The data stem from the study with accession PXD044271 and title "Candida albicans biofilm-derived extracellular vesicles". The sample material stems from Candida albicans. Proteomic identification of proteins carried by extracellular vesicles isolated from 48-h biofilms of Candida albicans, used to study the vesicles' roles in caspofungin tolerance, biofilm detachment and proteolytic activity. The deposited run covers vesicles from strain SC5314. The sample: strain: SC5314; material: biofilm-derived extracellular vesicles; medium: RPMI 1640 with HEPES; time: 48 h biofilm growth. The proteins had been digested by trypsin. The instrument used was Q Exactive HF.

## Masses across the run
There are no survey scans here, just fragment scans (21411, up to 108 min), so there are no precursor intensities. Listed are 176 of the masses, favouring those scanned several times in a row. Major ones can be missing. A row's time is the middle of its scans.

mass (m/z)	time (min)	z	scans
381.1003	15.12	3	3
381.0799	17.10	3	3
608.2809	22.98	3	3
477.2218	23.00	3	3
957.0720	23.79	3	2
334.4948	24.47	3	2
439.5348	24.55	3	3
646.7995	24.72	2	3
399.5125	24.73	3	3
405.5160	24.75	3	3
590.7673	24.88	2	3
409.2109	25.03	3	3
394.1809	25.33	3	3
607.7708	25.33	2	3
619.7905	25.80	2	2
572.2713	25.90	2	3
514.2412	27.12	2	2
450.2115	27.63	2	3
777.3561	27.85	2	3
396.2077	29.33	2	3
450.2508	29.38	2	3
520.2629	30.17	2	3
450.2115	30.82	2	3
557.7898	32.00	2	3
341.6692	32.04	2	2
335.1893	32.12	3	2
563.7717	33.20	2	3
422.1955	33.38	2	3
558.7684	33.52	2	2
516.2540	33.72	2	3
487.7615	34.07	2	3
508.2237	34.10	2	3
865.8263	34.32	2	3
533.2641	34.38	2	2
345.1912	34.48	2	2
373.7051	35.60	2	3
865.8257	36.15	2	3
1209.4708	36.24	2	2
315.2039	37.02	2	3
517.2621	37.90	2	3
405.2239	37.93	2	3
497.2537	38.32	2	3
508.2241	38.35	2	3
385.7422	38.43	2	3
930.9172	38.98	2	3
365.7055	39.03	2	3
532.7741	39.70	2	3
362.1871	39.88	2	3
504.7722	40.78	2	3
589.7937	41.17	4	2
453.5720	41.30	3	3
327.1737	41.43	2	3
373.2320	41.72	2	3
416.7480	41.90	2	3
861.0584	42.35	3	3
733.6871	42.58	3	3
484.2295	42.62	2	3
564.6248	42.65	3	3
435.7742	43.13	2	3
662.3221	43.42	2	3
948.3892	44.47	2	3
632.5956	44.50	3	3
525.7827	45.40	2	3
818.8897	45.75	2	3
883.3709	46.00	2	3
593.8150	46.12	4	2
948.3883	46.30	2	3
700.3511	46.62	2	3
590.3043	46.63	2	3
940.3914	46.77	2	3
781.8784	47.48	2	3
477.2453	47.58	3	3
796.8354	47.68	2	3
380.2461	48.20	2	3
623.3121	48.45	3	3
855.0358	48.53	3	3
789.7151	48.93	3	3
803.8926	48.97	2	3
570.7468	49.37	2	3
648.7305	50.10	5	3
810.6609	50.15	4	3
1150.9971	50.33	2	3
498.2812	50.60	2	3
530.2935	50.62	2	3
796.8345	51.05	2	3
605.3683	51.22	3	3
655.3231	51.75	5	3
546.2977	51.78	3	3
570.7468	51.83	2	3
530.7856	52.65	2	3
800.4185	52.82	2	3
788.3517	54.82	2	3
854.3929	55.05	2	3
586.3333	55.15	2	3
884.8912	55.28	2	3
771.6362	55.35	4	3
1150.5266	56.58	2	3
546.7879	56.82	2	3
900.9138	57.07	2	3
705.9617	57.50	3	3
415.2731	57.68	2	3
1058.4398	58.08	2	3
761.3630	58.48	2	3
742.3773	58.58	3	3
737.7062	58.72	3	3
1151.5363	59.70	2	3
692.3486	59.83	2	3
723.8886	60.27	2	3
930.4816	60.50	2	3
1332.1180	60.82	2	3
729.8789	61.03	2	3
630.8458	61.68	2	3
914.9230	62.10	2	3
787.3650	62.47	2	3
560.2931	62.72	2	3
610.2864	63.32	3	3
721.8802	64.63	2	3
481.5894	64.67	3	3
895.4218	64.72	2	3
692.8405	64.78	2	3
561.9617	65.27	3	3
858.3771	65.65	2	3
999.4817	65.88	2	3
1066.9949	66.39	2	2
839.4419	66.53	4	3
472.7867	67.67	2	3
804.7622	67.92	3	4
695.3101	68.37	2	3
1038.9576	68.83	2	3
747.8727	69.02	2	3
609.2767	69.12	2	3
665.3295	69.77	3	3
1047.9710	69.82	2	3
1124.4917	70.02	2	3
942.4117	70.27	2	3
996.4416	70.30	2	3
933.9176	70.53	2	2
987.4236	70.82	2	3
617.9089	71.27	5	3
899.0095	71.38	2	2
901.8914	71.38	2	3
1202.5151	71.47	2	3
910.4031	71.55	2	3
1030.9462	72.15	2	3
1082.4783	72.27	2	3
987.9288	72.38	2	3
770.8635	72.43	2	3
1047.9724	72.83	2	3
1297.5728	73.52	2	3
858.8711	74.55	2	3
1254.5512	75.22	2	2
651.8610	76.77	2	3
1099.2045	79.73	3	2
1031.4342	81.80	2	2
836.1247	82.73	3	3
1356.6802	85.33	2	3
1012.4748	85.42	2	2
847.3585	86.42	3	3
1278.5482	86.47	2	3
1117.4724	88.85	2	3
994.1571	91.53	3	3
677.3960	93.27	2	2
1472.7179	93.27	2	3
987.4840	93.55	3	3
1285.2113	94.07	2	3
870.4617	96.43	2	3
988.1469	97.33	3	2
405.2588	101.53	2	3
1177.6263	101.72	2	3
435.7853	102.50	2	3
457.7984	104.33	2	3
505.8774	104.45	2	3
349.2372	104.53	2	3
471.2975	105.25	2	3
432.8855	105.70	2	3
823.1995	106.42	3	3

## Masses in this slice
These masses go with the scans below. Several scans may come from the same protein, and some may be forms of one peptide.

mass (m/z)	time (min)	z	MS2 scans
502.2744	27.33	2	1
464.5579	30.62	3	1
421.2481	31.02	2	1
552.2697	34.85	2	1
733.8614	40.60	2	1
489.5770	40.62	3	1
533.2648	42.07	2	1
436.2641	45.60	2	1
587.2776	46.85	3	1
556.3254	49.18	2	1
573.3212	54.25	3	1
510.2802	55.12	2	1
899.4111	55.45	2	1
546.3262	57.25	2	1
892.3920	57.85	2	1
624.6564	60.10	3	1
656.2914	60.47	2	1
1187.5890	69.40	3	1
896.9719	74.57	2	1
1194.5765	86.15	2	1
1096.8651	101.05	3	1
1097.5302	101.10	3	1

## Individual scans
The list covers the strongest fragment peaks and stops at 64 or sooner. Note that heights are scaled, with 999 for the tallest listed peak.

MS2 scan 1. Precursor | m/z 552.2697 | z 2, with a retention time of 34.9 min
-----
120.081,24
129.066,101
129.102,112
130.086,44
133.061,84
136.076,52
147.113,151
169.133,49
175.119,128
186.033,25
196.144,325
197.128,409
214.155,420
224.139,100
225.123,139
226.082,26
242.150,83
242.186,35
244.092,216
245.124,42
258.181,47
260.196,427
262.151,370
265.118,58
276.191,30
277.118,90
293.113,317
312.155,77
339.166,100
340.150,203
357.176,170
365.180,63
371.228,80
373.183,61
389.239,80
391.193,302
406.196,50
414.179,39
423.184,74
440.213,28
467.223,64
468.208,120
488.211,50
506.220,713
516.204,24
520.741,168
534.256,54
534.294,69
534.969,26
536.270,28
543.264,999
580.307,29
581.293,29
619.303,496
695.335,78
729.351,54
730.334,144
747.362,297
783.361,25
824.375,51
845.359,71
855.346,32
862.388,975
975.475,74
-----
Labelled peaks: 543.264: precursor-H2O 2+, 862.388: y7, 506.220: y4, 619.303: y5, 214.155: a2, 262.151: y2, 391.193: y3, 747.362: y6, 244.092: int. DQ, 340.150: b3-NH3, 357.176: b3, 730.334: y6-NH3, 225.123: b2-NH3, 175.119: y1, 468.208: b4-NH3, 339.166: b3-H2O, 224.139: b2-H2O, 242.150: b2, 695.335: b6-H2O, 975.475: y8, 423.184: y7-NH3 2+, 845.359: y7-NH3, 467.223: b4-H2O, 365.180: y6-H2O 2+, 373.183: y3-H2O, 729.351: y6-H2O, 824.375: b7-H2O, 488.211: y4-H2O, 245.124: y2-NH3, 580.307: b5-H2O, 581.293: b5-NH3
Candidate peptides: {"QIDQIDESR": "confident, 99%"}
Protein: Farnesyl pyrophosphate synthase (ERG20, A0A1D8PH78)

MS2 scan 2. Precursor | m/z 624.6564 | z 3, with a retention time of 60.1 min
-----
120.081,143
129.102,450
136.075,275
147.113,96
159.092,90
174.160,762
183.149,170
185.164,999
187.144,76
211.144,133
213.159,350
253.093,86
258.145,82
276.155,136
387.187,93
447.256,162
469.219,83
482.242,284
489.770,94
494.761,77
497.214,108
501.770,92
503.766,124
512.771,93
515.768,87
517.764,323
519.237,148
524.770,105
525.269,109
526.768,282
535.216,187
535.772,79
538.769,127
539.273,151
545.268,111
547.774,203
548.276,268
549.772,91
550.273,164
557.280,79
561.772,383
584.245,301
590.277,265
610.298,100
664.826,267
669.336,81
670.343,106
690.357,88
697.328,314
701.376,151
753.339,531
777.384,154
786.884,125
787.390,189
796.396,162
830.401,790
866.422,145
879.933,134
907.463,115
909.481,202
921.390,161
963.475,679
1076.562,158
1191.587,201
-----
Labelled peaks: 185.164: a2, 830.401: y14 2+, 963.475: y8, 753.339: y6, 129.102: y1-H2O, 213.159: b2, 482.242: y8 2+, 136.075: imm Y, 664.826: y11 2+, 590.277: y5, 909.481: b8, 1191.587: y10, 787.390: y13 2+ M+1, 183.149: int. IP-CO, 796.396: b7, 1076.562: y9, 519.237: y4, 866.422: y7, 120.081: imm F, 276.155: y2, 879.933: y15 2+, 211.144: int. IP, 786.884: y13 2+, 503.766: b9 2+, 497.214: int. PFHD, 610.298: int. PFHDI, 147.113: y1, 387.187: y3-H2O, 253.093: int. HD, 469.219: int. SPFH, 258.145: y2-H2O, 494.761: b9-H2O 2+
Candidate peptides: {"LVSPFHDIPLYANEEK": "confident, 99%"}
Protein: Inorganic pyrophosphatase (IPP1, P83777)

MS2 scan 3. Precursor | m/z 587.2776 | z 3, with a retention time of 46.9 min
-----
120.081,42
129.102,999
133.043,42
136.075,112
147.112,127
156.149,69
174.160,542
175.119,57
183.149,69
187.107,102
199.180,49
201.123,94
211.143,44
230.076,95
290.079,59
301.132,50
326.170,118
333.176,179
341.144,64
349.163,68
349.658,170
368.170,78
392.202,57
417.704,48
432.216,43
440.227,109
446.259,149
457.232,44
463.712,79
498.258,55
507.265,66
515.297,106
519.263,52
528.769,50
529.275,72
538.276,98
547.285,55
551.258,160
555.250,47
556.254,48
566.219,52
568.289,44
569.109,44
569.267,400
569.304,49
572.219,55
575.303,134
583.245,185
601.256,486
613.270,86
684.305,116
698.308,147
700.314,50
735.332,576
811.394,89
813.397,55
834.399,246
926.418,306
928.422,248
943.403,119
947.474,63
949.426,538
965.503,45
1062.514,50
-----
Labelled peaks: 129.102: y1-H2O, 735.332: y6, 949.426: y8, 601.256: b6, 926.418: b9, 834.399: y7, 583.245: b6-H2O, 333.176: y3, 349.658: b7 2+, 446.259: y4, 698.308: b7, 575.303: y5, 147.112: y1, 326.170: int. DPL, 230.076: int. DN, 811.394: b8, 463.712: b9 2+, 368.170: y6 2+, 183.149: int. PL-CO, 341.144: b7-NH3 2+, 290.079: int. C(cam)E, 1062.514: y9, 301.132: b6 2+, 417.704: y7 2+, 211.143: int. PL, 133.043: imm C(cam), 120.081: b3-H2O 2+
Candidate peptides: {"AKGDNDPLDVC(cam)EIGEK": "confident, 99%"}
Protein: Inorganic pyrophosphatase (IPP1, P83777)

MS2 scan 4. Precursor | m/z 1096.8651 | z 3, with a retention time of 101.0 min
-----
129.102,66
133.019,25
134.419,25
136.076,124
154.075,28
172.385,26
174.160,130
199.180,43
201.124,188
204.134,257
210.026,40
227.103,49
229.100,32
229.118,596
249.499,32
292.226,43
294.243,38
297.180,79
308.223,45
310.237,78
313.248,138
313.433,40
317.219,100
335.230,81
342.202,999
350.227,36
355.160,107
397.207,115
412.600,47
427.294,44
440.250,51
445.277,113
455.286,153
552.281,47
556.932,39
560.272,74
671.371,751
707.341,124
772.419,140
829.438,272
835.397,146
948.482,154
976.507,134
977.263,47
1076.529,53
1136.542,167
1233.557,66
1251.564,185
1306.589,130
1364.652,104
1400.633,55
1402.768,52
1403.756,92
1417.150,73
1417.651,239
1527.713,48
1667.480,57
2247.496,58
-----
Labelled peaks: 342.202: b3, 671.371: y6, 229.118: b2, 829.438: y8, 204.134: y2, 1417.651: y24 2+ M+1, 201.124: a2, 1251.564: y11, 1136.542: y10, 455.286: b4, 772.419: y7, 976.507: y9, 136.076: imm Y, 707.341: int. PLGEYF, 397.207: int. PLGE, 445.277: y4, 355.160: int. PEQ, 1364.652: y12, 317.219: y3, 560.272: int. PLGEY, 1417.150: y24 2+, 129.102: y1-H2O, 1233.557: y11-H2O, 1402.768: b12, 227.103: int. PE, 1527.713: y13, 552.281: int. YFQI, 427.294: a4
Candidate peptides: {"DILIPLGEYFQIQDDYLDC(cam)FGTPEQIGK isolated at M+1": "confident, 98%"}
Protein: Farnesyl pyrophosphate synthase (ERG20, A0A1D8PH78)

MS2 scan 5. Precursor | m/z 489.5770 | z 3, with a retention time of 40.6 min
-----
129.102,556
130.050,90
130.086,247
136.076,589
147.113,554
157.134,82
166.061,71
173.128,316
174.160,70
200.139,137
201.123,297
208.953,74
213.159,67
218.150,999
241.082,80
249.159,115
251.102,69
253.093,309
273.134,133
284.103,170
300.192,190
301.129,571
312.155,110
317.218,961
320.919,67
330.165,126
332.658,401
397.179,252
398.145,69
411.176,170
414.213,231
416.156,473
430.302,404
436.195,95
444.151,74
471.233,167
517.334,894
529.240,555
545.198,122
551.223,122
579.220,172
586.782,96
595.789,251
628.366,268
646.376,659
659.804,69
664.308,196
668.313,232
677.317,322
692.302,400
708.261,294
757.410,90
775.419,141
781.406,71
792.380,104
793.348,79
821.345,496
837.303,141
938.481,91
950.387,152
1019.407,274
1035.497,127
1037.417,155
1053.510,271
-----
Labelled peaks: 218.150: y2, 317.218: y3, 517.334: y5, 646.376: y6, 136.076: imm Y, 301.129: int. YH, 129.102: y1-H2O, 529.240: b4, 147.113: y1, 821.345: b6, 416.156: int. YHD, 430.302: y4, 692.302: b5, 677.317: y11 2+, 253.093: int. HD, 201.123: y2-NH3, 1019.407: b8-H2O, 1053.510: y9, 628.366: y6-H2O, 595.789: y10 2+, 130.086: y1-NH3, 668.313: y11-H2O 2+, 414.213: b3, 664.308: a5, 300.192: y3-NH3, 579.220: int. YHDY, 411.176: b6 2+, 1037.417: b8, 950.387: b7, 775.419: y7, 200.139: y2-H2O, 273.134: int. YH-CO, 1035.497: y9-H2O, 330.165: int. ESI, 545.198: int. HDYE, 249.159: a2, 312.155: int. ESI-H2O, 586.782: y10-H2O 2+, 938.481: y8, 757.410: y7-H2O, 793.348: a6, 213.159: int. IV
Candidate peptides: {"IYHDYEESIVAK": "confident, 99%"}
Protein: Farnesyl pyrophosphate synthase (ERG20, A0A1D8PH78)

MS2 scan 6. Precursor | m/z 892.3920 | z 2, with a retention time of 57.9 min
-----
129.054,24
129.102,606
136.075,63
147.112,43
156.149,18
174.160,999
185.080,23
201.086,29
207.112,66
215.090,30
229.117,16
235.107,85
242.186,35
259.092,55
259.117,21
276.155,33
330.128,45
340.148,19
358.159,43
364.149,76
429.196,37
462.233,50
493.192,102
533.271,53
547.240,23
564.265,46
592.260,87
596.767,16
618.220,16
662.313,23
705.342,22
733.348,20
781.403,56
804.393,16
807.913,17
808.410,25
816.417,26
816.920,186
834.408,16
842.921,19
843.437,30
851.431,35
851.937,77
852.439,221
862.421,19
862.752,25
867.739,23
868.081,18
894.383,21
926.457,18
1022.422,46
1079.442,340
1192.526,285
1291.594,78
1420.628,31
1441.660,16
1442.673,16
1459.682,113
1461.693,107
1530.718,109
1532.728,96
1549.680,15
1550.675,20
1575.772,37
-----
Labelled peaks: 129.102: y1-H2O, 1079.442: y9, 1192.526: y10, 493.192: b4, 592.260: b5, 235.107: b2, 1291.594: y11, 364.149: b3, 207.112: a2, 136.075: imm Y, 533.271: y4, 462.233: y3, 1022.422: y8, 564.265: a5, 330.128: int. AEE, 147.112: y1, 358.159: int. EEV, 429.196: int. AEEV, 276.155: y2, 1420.628: y12, 662.313: y5, 705.342: b6, 733.348: y6, 1550.675: y13 M+1, 340.148: int. EEV-H2O, 596.767: y10 2+, 1549.680: y13
Candidate peptides: {"YAEEVIGEC(cam)AEAWEK": "confident, 99%"}
Protein: Inorganic pyrophosphatase (IPP1, P83777)

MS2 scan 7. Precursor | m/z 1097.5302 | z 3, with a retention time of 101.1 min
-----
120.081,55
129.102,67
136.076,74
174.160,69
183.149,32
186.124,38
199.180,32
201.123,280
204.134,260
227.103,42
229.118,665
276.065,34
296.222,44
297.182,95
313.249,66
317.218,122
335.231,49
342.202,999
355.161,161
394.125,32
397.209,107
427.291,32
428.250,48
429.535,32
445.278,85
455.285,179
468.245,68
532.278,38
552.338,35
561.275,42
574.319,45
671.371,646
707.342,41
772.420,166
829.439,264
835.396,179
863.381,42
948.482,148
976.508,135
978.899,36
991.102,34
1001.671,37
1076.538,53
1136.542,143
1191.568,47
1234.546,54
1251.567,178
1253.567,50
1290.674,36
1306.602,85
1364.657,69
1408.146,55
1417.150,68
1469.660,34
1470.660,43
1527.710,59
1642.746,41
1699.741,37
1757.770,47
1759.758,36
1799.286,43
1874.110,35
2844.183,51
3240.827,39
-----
Labelled peaks: 342.202: b3, 229.118: b2, 671.371: y6, 201.123: a2, 829.439: y8, 204.134: y2, 455.285: b4, 1251.567: y11, 772.420: y7, 355.161: int. PEQ, 1136.542: y10, 976.508: y9, 317.218: y3, 397.209: int. PLGE, 445.278: y4, 136.076: imm Y, 1364.657: y12, 1417.150: y24 2+, 468.245: int. PEQI, 129.102: y1-H2O, 1527.710: y13, 120.081: imm F, 1408.146: y24-H2O 2+, 1234.546: y11-NH3, 428.250: y4-NH3, 1757.770: y15, 574.319: y5, 227.103: int. PE, 707.342: int. PLGEYF, 1642.746: y14, 186.124: y2-H2O, 552.338: b5, 276.065: int. DC(cam), 427.291: a4, 394.125: int. DDY
Candidate peptides: {"DILIPLGEYFQIQDDYLDC(cam)FGTPEQIGK isolated at M+3": "possible, 50%", "DILIPLGEYFQ(deam)IQDDYLDC(cam)FGTPEQIGK isolated at M+2": "possible, 40%"}
The extra dalton could be deamidation or an isotope peak.
Protein: Farnesyl pyrophosphate synthase (ERG20, A0A1D8PH78)

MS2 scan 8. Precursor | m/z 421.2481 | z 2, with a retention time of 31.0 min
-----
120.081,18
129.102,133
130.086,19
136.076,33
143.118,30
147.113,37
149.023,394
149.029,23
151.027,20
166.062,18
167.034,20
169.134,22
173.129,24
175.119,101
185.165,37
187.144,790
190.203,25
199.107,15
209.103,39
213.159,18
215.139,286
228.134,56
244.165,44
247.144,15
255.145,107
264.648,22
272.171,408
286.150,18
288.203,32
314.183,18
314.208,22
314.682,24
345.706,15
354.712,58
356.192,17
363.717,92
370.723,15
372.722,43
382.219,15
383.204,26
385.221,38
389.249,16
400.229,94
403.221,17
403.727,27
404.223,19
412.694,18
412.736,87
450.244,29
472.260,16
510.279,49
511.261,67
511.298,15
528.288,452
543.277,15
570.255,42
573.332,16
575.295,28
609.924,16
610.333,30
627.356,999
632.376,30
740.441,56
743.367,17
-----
Labelled peaks: 627.356: y5, 187.144: a2, 528.288: y4, 272.171: y2, 215.139: b2, 255.145: y2-NH3, 175.119: y1, 400.229: y3, 412.736: precursor-NH3 2+, 511.261: y4-NH3, 228.134: int. VQ, 740.441: y6, 510.279: y4-H2O, 185.165: int. LV-CO, 610.333: y5-NH3, 383.204: y3-NH3, 314.208: b3, 264.648: y4 2+, 213.159: int. LV, 314.183: y5 2+, 356.192: int. VQQ, 382.219: y3-H2O, 370.723: y6 2+
Candidate peptides: {"TLVQQPR": "confident, 99%"}
Protein: Small ribosomal subunit protein eS27 (RPS27, A0A1D8PTI7)

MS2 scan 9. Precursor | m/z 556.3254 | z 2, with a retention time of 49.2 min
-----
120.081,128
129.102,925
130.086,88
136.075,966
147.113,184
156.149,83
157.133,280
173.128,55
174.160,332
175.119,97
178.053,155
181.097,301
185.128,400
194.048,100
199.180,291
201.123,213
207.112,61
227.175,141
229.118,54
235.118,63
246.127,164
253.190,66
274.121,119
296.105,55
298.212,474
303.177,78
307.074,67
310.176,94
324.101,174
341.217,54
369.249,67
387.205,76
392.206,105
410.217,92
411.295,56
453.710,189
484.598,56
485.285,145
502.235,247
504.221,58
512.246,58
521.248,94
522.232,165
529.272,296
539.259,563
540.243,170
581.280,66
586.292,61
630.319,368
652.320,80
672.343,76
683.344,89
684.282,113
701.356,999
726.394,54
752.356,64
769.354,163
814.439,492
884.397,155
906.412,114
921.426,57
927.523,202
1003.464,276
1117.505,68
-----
Labelled peaks: 701.356: y6, 814.439: y7, 298.212: b3, 185.128: b2, 630.319: y5, 529.272: y4, 157.133: a2, 927.523: y8, 175.119: y1, 683.344: y6-H2O, 303.177: y2, 512.246: y4-NH3, 411.295: b4
Candidate peptides: {"ALLIATPEQR": "confident, 99%"}
Protein: Farnesyl pyrophosphate synthase (ERG20, A0A1D8PH78)

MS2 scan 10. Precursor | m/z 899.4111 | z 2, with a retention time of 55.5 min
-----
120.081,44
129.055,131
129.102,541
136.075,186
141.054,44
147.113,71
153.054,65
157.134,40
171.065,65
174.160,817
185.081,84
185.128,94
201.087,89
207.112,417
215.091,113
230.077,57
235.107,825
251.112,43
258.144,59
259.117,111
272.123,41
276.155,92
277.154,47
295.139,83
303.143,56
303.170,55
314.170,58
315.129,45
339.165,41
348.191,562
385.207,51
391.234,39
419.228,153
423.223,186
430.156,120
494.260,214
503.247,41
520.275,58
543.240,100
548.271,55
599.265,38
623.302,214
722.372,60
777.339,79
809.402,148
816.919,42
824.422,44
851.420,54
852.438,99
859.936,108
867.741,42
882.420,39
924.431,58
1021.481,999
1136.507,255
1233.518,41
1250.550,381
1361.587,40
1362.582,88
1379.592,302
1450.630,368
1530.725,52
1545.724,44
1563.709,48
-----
Labelled peaks: 1021.481: y9, 235.107: b2, 348.191: b3, 129.102: y1-H2O, 207.112: a2, 1250.550: y11, 1450.630: y13, 1379.592: y12, 1136.507: y10, 494.260: y4, 623.302: y5, 136.075: imm Y, 423.223: y3, 419.228: b4, 809.402: y7, 430.156: int. AEND, 185.128: int. LA, 276.155: y2, 201.087: int. AE, 777.339: b7, 147.113: y1, 722.372: y6, 258.144: y2-H2O, 314.170: int. LAE, 924.431: y8, 520.275: a5, 230.077: int. ND, 548.271: b5, 1563.709: y14, 277.154: int. YL, 315.129: int. AEN, 120.081: imm F, 1233.518: y11-NH3, 1361.587: y12-H2O, 157.134: int. LA-CO, 391.234: a4, 599.265: int. PDSVEA
Candidate peptides: {"AYLAENDPDSVEAFEK": "confident, 99%"}
Protein: Translationally-controlled tumor protein homolog (TMA19, Q5A860)

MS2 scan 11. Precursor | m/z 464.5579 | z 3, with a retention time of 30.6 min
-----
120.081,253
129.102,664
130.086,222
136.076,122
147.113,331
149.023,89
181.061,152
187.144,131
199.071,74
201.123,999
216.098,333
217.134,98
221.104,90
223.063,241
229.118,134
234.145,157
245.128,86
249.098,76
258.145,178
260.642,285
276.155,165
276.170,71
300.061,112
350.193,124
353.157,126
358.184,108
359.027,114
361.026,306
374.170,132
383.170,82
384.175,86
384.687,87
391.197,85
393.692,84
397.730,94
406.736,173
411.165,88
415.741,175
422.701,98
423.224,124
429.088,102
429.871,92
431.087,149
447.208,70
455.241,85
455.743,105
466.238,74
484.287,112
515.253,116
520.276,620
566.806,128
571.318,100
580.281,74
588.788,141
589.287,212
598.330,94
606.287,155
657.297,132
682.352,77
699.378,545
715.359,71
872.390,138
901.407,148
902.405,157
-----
Labelled peaks: 129.102: y1-H2O, 520.276: y4, 216.098: b2, 147.113: y1, 260.642: y4 2+, 120.081: imm F, 130.086: y1-NH3, 258.145: y2-H2O, 276.155: y2, 902.405: y7 M+1, 606.287: b5, 901.407: y7, 588.788: y9 2+, 872.390: b7, 374.170: int. PFE, 423.224: y3, 515.253: y8 2+, 384.687: y6-H2O 2+, 391.197: int. FKD, 393.692: y6 2+, 199.071: b2-NH3
Candidate peptides: {"SQFKDEHPFEK": "confident, 99%"}
Protein: Autophagy-related protein 8 (ATG8, P0C075)

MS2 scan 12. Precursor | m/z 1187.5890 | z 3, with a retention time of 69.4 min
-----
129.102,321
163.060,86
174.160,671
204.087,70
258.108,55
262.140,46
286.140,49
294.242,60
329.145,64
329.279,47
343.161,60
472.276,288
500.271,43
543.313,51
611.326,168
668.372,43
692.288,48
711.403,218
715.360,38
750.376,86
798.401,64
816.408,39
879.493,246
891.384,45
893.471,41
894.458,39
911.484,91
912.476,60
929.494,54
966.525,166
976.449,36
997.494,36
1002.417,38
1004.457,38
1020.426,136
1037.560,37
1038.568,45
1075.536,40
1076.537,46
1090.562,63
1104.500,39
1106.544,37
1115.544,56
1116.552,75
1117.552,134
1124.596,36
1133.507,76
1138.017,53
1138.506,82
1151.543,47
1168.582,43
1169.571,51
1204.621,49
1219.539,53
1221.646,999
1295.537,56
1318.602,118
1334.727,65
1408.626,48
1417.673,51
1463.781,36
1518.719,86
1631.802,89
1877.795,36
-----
Labelled peaks: 1221.646: y13, 129.102: y1-H2O, 472.276: y4, 879.493: y9, 711.403: y7, 611.326: y13 2+, 966.525: y10, 911.484: b9-H2O, 1334.727: y14, 798.401: b8-H2O, 329.145: int. AQE, 343.161: int. PSAS, 258.108: int. QE, 929.494: b9, 543.313: y5, 286.140: b3, 262.140: y2, 1076.537: y22-H2O 2+, 1038.568: y11 M+1, 500.271: b5, 1168.582: y24-H2O 2+, 816.408: b8, 894.458: y19-NH3 2+, 715.360: b7, 1037.560: y11, 1124.596: y12, 1463.781: y15
Candidate peptides: {"GIDLTNTTLSSTPSYSDAAAQEIPSASPAPAAPIDK isolated at M+3": "probable, 85%"}
Protein: Inorganic pyrophosphatase (IPP1, P83777)

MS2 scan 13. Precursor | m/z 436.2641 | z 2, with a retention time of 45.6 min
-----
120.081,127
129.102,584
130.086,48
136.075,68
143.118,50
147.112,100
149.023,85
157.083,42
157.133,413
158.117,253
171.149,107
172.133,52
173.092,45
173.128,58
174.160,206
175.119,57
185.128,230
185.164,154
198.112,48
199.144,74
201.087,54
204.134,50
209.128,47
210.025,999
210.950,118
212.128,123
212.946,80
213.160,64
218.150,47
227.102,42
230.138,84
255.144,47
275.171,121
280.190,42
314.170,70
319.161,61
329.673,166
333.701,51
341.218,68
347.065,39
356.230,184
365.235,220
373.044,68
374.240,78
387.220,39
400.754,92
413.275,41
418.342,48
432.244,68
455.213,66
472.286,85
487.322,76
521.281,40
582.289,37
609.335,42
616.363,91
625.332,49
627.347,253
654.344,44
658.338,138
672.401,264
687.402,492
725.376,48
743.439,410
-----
Labelled peaks: 129.102: y1-H2O, 687.402: y7, 157.133: a2, 185.128: b2, 356.230: y4-H2O, 275.171: y3, 147.112: y1, 616.363: y6, 374.240: y4, 487.322: y5, 314.170: int. LAE, 341.218: int. LVGA, 130.086: y1-NH3, 218.150: y2
Candidate peptides: {"ALAELVGAK": "probable, 90%", "LAEALNLK": "unlikely, 10%"}
The fragments do not clearly separate these candidates.
Protein: Saccharopine dehydrogenase [NADP(+), L-glutamate-forming] (LYS9, A0A1D8PKJ4)

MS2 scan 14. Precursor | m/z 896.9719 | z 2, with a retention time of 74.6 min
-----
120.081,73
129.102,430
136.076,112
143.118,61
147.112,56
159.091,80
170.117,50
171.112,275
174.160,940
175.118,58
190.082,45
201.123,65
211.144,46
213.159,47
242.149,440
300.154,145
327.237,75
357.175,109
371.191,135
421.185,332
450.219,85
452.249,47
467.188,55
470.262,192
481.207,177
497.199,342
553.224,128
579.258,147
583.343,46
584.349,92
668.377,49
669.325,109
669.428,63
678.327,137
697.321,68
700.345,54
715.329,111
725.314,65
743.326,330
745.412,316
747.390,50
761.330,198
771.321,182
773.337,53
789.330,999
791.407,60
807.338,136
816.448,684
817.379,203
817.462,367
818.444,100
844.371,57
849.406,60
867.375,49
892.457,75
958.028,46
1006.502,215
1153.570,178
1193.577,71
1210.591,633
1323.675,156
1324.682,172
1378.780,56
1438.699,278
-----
Labelled peaks: 1210.591: y11, 242.149: b3, 129.102: y1-H2O, 1438.699: y13, 171.112: b2, 1006.502: y9, 470.262: b5, 1153.570: y10, 1324.682: y12 M+1, 1323.675: y12, 579.258: y5, 300.154: int. ALD, 678.327: y6, 371.191: int. AALD, 450.219: y4, 892.457: y8, 120.081: imm F, 143.118: a2, 791.407: y7, 147.112: y1, 452.249: b5-H2O, 583.343: b6
Candidate peptides: {"VAALDLGFNTLVEDSTK": "confident, 99%"}
Protein: NADH-ubiquinone oxidoreductase 78 kDa subunit, mitochondrial (CAALFM_CR10140WA, A0A1D8PU51)

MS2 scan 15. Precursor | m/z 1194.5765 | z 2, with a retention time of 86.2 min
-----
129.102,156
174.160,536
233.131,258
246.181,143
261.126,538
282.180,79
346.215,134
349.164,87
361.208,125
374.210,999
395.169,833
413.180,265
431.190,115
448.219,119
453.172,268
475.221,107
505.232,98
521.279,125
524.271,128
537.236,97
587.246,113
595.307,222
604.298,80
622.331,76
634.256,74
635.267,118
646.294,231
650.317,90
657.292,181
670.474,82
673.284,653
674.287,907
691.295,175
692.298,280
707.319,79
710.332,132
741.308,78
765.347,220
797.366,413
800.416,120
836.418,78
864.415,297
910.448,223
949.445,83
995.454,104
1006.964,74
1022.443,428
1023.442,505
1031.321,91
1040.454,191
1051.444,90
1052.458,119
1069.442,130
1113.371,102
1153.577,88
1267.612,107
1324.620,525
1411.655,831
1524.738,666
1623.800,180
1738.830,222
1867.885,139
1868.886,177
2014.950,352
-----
Labelled peaks: 374.210: b3, 1411.655: y13, 1524.738: y14, 261.126: b2, 1324.620: y12, 797.366: y7, 2014.950: y18, 864.415: b7, 233.131: a2, 910.448: y8, 595.307: y5, 1738.830: y16, 765.347: b6, 1623.800: y15, 1868.886: y17 M+1, 129.102: y1-H2O, 246.181: y2, 1867.885: y17, 346.215: a3, 710.332: y6, 524.271: y4, 521.279: b4, 361.208: y3, 800.416: b7-CH4SO, 1267.612: y11, 505.232: int. IFED, 650.317: b5, 836.418: a7
Candidate peptides: {"M(ox)LIFEDVISGDELLSDAYDVK": "confident, 99%"}
Protein: Translationally-controlled tumor protein homolog (TMA19, Q5A860)

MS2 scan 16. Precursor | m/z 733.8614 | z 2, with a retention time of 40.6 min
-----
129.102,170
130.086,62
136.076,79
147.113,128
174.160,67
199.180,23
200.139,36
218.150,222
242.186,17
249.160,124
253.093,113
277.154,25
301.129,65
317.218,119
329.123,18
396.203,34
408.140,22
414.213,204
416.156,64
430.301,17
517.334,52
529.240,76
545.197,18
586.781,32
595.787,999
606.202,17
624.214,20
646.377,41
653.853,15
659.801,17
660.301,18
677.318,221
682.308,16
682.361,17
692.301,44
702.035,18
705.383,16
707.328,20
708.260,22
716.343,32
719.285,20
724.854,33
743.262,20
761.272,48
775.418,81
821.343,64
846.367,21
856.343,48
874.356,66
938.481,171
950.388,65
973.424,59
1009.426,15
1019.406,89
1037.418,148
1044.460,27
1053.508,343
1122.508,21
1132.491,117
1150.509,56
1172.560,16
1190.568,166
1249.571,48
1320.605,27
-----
The same neutral mass as scan 5, in a different charge state and at about the same time. Recurring here: that scan's y4, y5, y6, y7, y8, y9, y10 2+ and y11 2+.
Labelled peaks: 595.787: y10 2+, 1053.508: y9, 218.150: y2, 677.318: y11 2+, 414.213: b3, 938.481: y8, 129.102: y1-H2O, 1190.568: y10, 1037.418: b8, 147.113: y1, 249.160: a2, 317.218: y3, 1132.491: b9-H2O, 253.093: int. HD, 1019.406: b8-H2O, 775.418: y7, 136.076: imm Y, 529.240: b4, 950.388: b7, 301.129: int. YH, 416.156: int. YHD, 821.343: b6, 130.086: y1-NH3, 1150.509: b9, 517.334: y5, 1249.571: b10, 692.301: b5, 646.377: y6, 200.139: y2-H2O, 396.203: b3-H2O, 724.854: precursor-H2O 2+, 586.781: y10-H2O 2+, 1320.605: b11, 277.154: b2, 408.140: int. DYE, 1122.508: a9, 545.197: int. HDYE, 430.301: y4, 1172.560: y10-H2O, 1009.426: a8
Candidate peptides: {"IYHDYEESIVAK": "confident, 99%"}
Protein: Farnesyl pyrophosphate synthase (ERG20, A0A1D8PH78)

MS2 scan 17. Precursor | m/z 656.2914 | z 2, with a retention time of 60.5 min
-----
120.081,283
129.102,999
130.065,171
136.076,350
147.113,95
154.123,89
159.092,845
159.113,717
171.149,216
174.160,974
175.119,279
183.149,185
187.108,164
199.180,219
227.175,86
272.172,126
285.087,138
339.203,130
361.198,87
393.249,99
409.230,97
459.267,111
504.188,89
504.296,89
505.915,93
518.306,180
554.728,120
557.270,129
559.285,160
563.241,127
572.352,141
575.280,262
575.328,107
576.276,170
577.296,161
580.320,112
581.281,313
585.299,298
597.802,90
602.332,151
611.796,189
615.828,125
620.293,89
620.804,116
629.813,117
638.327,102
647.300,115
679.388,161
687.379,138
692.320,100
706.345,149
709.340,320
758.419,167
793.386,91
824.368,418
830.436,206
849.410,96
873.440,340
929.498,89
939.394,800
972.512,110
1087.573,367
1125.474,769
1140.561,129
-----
Labelled peaks: 159.092: imm W, 939.394: y7, 1125.474: y8, 159.113: a2, 824.368: y6, 136.076: imm Y, 709.340: y5, 581.281: y4, 175.119: y1, 187.108: b2, 563.241: y8 2+, 554.728: y8-NH3 2+, 692.320: y5-NH3, 361.198: y2
Candidate peptides: {"SVWDDQGYWR": "confident, 99%"}
Protein: Mitochondrial peculiar membrane protein 1 (CAALFM_CR03120WA, A0A1D8PSE0)

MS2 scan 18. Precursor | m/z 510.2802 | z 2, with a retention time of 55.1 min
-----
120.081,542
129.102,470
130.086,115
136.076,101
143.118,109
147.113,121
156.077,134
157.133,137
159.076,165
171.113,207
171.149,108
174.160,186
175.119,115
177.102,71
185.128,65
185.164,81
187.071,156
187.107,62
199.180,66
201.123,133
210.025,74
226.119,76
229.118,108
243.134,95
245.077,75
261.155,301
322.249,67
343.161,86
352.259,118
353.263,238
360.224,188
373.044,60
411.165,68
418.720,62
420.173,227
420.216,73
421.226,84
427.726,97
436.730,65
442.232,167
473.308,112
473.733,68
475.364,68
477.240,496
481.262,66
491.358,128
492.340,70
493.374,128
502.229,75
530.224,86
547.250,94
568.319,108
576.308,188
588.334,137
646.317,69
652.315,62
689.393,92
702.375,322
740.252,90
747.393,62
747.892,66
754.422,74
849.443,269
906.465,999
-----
Labelled peaks: 906.465: y8, 120.081: imm F, 129.102: y1-H2O, 702.375: y6, 261.155: y2, 849.443: y7, 171.113: b2, 360.224: y3, 442.232: int. NDLV, 588.334: y5, 147.113: y1, 130.086: y1-NH3, 473.308: y4, 143.118: a2, 547.250: b5, 343.161: int. NDL, 530.224: b5-NH3
Candidate peptides: {"IGFNDLVNK": "confident, 99%"}
Protein: NADH-ubiquinone oxidoreductase 78 kDa subunit, mitochondrial (CAALFM_CR10140WA, A0A1D8PU51)

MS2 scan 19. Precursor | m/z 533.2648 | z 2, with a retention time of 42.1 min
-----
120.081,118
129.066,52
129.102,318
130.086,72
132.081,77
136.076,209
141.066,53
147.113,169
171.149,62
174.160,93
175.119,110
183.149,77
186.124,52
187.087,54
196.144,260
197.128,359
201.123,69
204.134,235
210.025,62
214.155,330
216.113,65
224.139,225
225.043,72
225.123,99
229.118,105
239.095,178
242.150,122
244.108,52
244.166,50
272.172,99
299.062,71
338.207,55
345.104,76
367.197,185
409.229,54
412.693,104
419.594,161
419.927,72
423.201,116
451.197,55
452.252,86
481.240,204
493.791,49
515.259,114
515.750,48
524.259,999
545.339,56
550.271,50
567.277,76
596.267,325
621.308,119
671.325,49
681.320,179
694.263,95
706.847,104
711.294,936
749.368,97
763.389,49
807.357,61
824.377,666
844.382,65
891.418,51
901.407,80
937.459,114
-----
Labelled peaks: 524.259: precursor-H2O 2+, 711.294: y6, 824.377: y7, 214.155: a2, 596.267: y5, 129.102: y1-H2O, 204.134: y2, 224.139: b2-H2O, 136.076: imm Y, 481.240: y4, 367.197: y3, 681.320: b6-H2O, 147.113: y1, 242.150: b2, 937.459: y8, 229.118: int. LD, 412.693: y7 2+, 225.123: b2-NH3, 694.263: y6-NH3, 452.252: b4-H2O, 901.407: b8-H2O, 345.104: int. DDN, 567.277: b5-H2O, 130.086: y1-NH3, 201.123: int. LD-CO, 844.382: b7-H2O, 807.357: y7-NH3, 338.207: b3-NH3, 186.124: y2-H2O
Candidate peptides: {"QLLDDNYGK": "confident, 99%"}
Protein: Farnesyl pyrophosphate synthase (ERG20, A0A1D8PH78) (or a close relative)

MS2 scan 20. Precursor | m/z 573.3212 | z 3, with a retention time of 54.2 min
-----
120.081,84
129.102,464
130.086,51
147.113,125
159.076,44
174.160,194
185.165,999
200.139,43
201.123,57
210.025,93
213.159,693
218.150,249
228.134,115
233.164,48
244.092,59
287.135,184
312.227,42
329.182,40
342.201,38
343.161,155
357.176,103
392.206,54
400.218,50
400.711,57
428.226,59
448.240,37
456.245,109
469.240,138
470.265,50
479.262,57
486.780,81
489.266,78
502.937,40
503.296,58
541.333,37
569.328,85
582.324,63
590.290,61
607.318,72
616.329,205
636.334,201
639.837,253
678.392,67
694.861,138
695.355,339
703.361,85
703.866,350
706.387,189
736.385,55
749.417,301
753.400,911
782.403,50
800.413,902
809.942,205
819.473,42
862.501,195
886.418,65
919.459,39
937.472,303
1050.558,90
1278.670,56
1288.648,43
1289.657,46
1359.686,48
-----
Labelled peaks: 185.165: a2, 753.400: y14 2+, 800.413: y8, 213.159: b2, 129.102: y1-H2O, 703.866: y13 2+, 695.355: y13-NH3 2+, 937.472: y9, 639.837: y12 2+, 218.150: y2, 616.329: y6, 809.942: y15 2+, 343.161: int. VQD, 694.861: y13-H2O 2+, 469.240: y9 2+, 147.113: y1, 228.134: int. VQ, 456.245: int. LVQD, 357.176: int. QDL, 1050.558: y10, 703.361: y7, 582.324: y11 2+, 244.092: int. QD, 479.262: int. DLLH, 201.123: y2-NH3, 400.711: y8 2+, 1278.670: y12, 130.086: y1-NH3, 782.403: y8-H2O, 200.139: y2-H2O, 312.227: b3, 329.182: y3-H2O, 919.459: y9-H2O, 342.201: int. DLL, 448.240: y4
Candidate peptides: {"VLVQDLLHPSPATEAK": "confident, 99%"}
Protein: Small ribosomal subunit protein eS27 (RPS27, A0A1D8PTI7)

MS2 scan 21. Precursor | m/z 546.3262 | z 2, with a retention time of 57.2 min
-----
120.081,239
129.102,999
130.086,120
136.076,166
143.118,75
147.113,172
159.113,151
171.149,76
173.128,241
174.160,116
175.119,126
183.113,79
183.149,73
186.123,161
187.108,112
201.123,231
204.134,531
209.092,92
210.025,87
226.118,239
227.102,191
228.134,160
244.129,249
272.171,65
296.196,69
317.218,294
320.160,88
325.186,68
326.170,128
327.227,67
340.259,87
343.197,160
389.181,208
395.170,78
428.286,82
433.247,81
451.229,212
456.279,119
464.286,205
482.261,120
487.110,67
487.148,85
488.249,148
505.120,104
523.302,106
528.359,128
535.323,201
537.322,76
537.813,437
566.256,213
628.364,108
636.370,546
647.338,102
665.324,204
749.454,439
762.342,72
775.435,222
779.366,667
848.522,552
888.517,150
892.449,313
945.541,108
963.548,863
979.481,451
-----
Labelled peaks: 129.102: y1-H2O, 963.548: y9, 848.522: y8, 636.370: y6, 204.134: y2, 749.454: y7, 537.813: precursor-NH3 2+, 317.218: y3, 244.129: b2, 226.118: b2-H2O, 120.081: imm F, 775.435: b7, 464.286: y4, 535.323: y5, 227.102: b2-NH3, 147.113: y1, 186.123: y2-H2O, 343.197: b3, 888.517: b8, 326.170: b3-NH3, 130.086: y1-NH3, 456.279: b4, 187.108: y2-NH3, 628.364: b6, 945.541: b9, 320.160: int. TAF, 428.286: a4, 433.247: int. LTAF, 537.322: precursor-H2O 2+, 325.186: b3-H2O
Candidate peptides: {"KDVLTAFLGK": "confident, 99%"}
Protein: Farnesyl pyrophosphate synthase (ERG20, A0A1D8PH78)
Probably co-isolated: ISINVDFER [z=2] - 175.119: y1, 201.123: b2, 451.229: y3, 566.256: y4, 665.324: y5, 779.366: y6, 892.449: y7, 979.481: y8

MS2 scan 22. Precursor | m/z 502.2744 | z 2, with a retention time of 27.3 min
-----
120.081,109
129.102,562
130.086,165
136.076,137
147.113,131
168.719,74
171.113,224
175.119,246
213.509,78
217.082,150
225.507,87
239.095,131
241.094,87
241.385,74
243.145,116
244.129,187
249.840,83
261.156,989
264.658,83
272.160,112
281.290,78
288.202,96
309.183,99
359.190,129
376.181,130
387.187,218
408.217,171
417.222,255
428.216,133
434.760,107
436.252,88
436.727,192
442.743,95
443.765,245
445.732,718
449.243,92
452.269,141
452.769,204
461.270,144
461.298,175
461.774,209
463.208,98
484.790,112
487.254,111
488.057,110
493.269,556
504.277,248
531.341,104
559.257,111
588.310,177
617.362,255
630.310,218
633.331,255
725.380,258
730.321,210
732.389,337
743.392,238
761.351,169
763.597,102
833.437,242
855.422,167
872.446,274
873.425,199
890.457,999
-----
Labelled peaks: 890.457: y8, 261.156: y2, 445.732: y8 2+, 129.102: y1-H2O, 493.269: precursor-H2O 2+, 732.389: y6, 872.446: y8-H2O, 725.380: b7-H2O, 617.362: y5, 417.222: y7 2+, 504.277: y4, 833.437: y7, 743.392: b7, 171.113: b2, 387.187: b4, 873.425: y8-NH3, 436.727: y8-H2O 2+, 244.129: y2-NH3, 408.217: y7-H2O 2+, 130.086: y1-NH3, 217.082: int. TD, 147.113: y1, 376.181: y3, 359.190: a4, 243.145: y2-H2O, 272.160: b3, 487.254: y4-NH3, 309.183: y5 2+
Candidate peptides: {"IGTDIKDNK": "confident, 99%"}
Protein: Farnesyl pyrophosphate synthase (ERG20, A0A1D8PH78)

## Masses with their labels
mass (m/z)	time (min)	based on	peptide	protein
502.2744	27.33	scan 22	IGTDIKDNK	ERG20
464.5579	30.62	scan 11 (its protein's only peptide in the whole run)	SQFKDEHPFEK	ATG8 (rests on one peptide)
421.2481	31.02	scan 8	TLVQQPR	RPS27
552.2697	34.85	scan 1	QIDQIDESR	ERG20
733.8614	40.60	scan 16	IYHDYEESIVAK	ERG20
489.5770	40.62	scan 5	IYHDYEESIVAK	ERG20
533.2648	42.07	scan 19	QLLDDNYGK	ERG20 (or a close relative)
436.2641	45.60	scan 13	ALAELVGAK	LYS9
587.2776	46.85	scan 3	AKGDNDPLDVC(cam)EIGEK	IPP1
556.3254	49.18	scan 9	ALLIATPEQR	ERG20
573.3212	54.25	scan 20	VLVQDLLHPSPATEAK	RPS27
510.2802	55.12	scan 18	IGFNDLVNK	CAALFM_CR10140WA
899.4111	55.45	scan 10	AYLAENDPDSVEAFEK	TMA19
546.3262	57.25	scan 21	KDVLTAFLGK	ERG20
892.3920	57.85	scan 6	YAEEVIGEC(cam)AEAWEK	IPP1
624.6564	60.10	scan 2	LVSPFHDIPLYANEEK	IPP1
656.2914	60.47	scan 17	SVWDDQGYWR	Mitochondrial peculiar membrane protein 1 (A0A1D8PSE0)
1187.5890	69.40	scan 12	GIDLTNTTLSSTPSYSDAAAQEIPSASPAPAAPIDK isolated at M+3	IPP1
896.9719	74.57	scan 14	VAALDLGFNTLVEDSTK	CAALFM_CR10140WA
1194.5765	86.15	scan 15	M(ox)LIFEDVISGDELLSDAYDVK	TMA19
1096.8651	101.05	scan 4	DILIPLGEYFQIQDDYLDC(cam)FGTPEQIGK isolated at M+1	ERG20
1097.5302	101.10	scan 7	DILIPLGEYFQIQDDYLDC(cam)FGTPEQIGK isolated at M+3 (uncertain)	ERG20

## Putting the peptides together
- Scans 1, 4, 5, 7, 9, 16, 19, 21 and 22: 7 peptides of Farnesyl pyrophosphate synthase (ERG20, A0A1D8PH78). These scans cover residues 226-262, 270-288, 309-320, 324-332 and 336-345 of its 351 residues. 1 of the peptides could also come from a close relative.
- Scans 2, 3, 6 and 12: 4 peptides of Inorganic pyrophosphatase (IPP1, P83777). These scans cover residues 27-42, 114-129, 216-230 and 241-276 of its 288 residues.
- Scans 8 and 20: 2 peptides of Small ribosomal subunit protein eS27 (RPS27, A0A1D8PTI7). These scans cover residues 2-17 and 23-29 of its 82 residues.
- Scans 10 and 15: 2 peptides of Translationally-controlled tumor protein homolog (TMA19, Q5A860). These scans cover residues 1-21 and 96-111 of its 167 residues.
- Scans 14 and 18: 2 peptides of NADH-ubiquinone oxidoreductase 78 kDa subunit, mitochondrial (CAALFM_CR10140WA, A0A1D8PU51). These scans cover residues 516-532 and 658-666 of its 720 residues.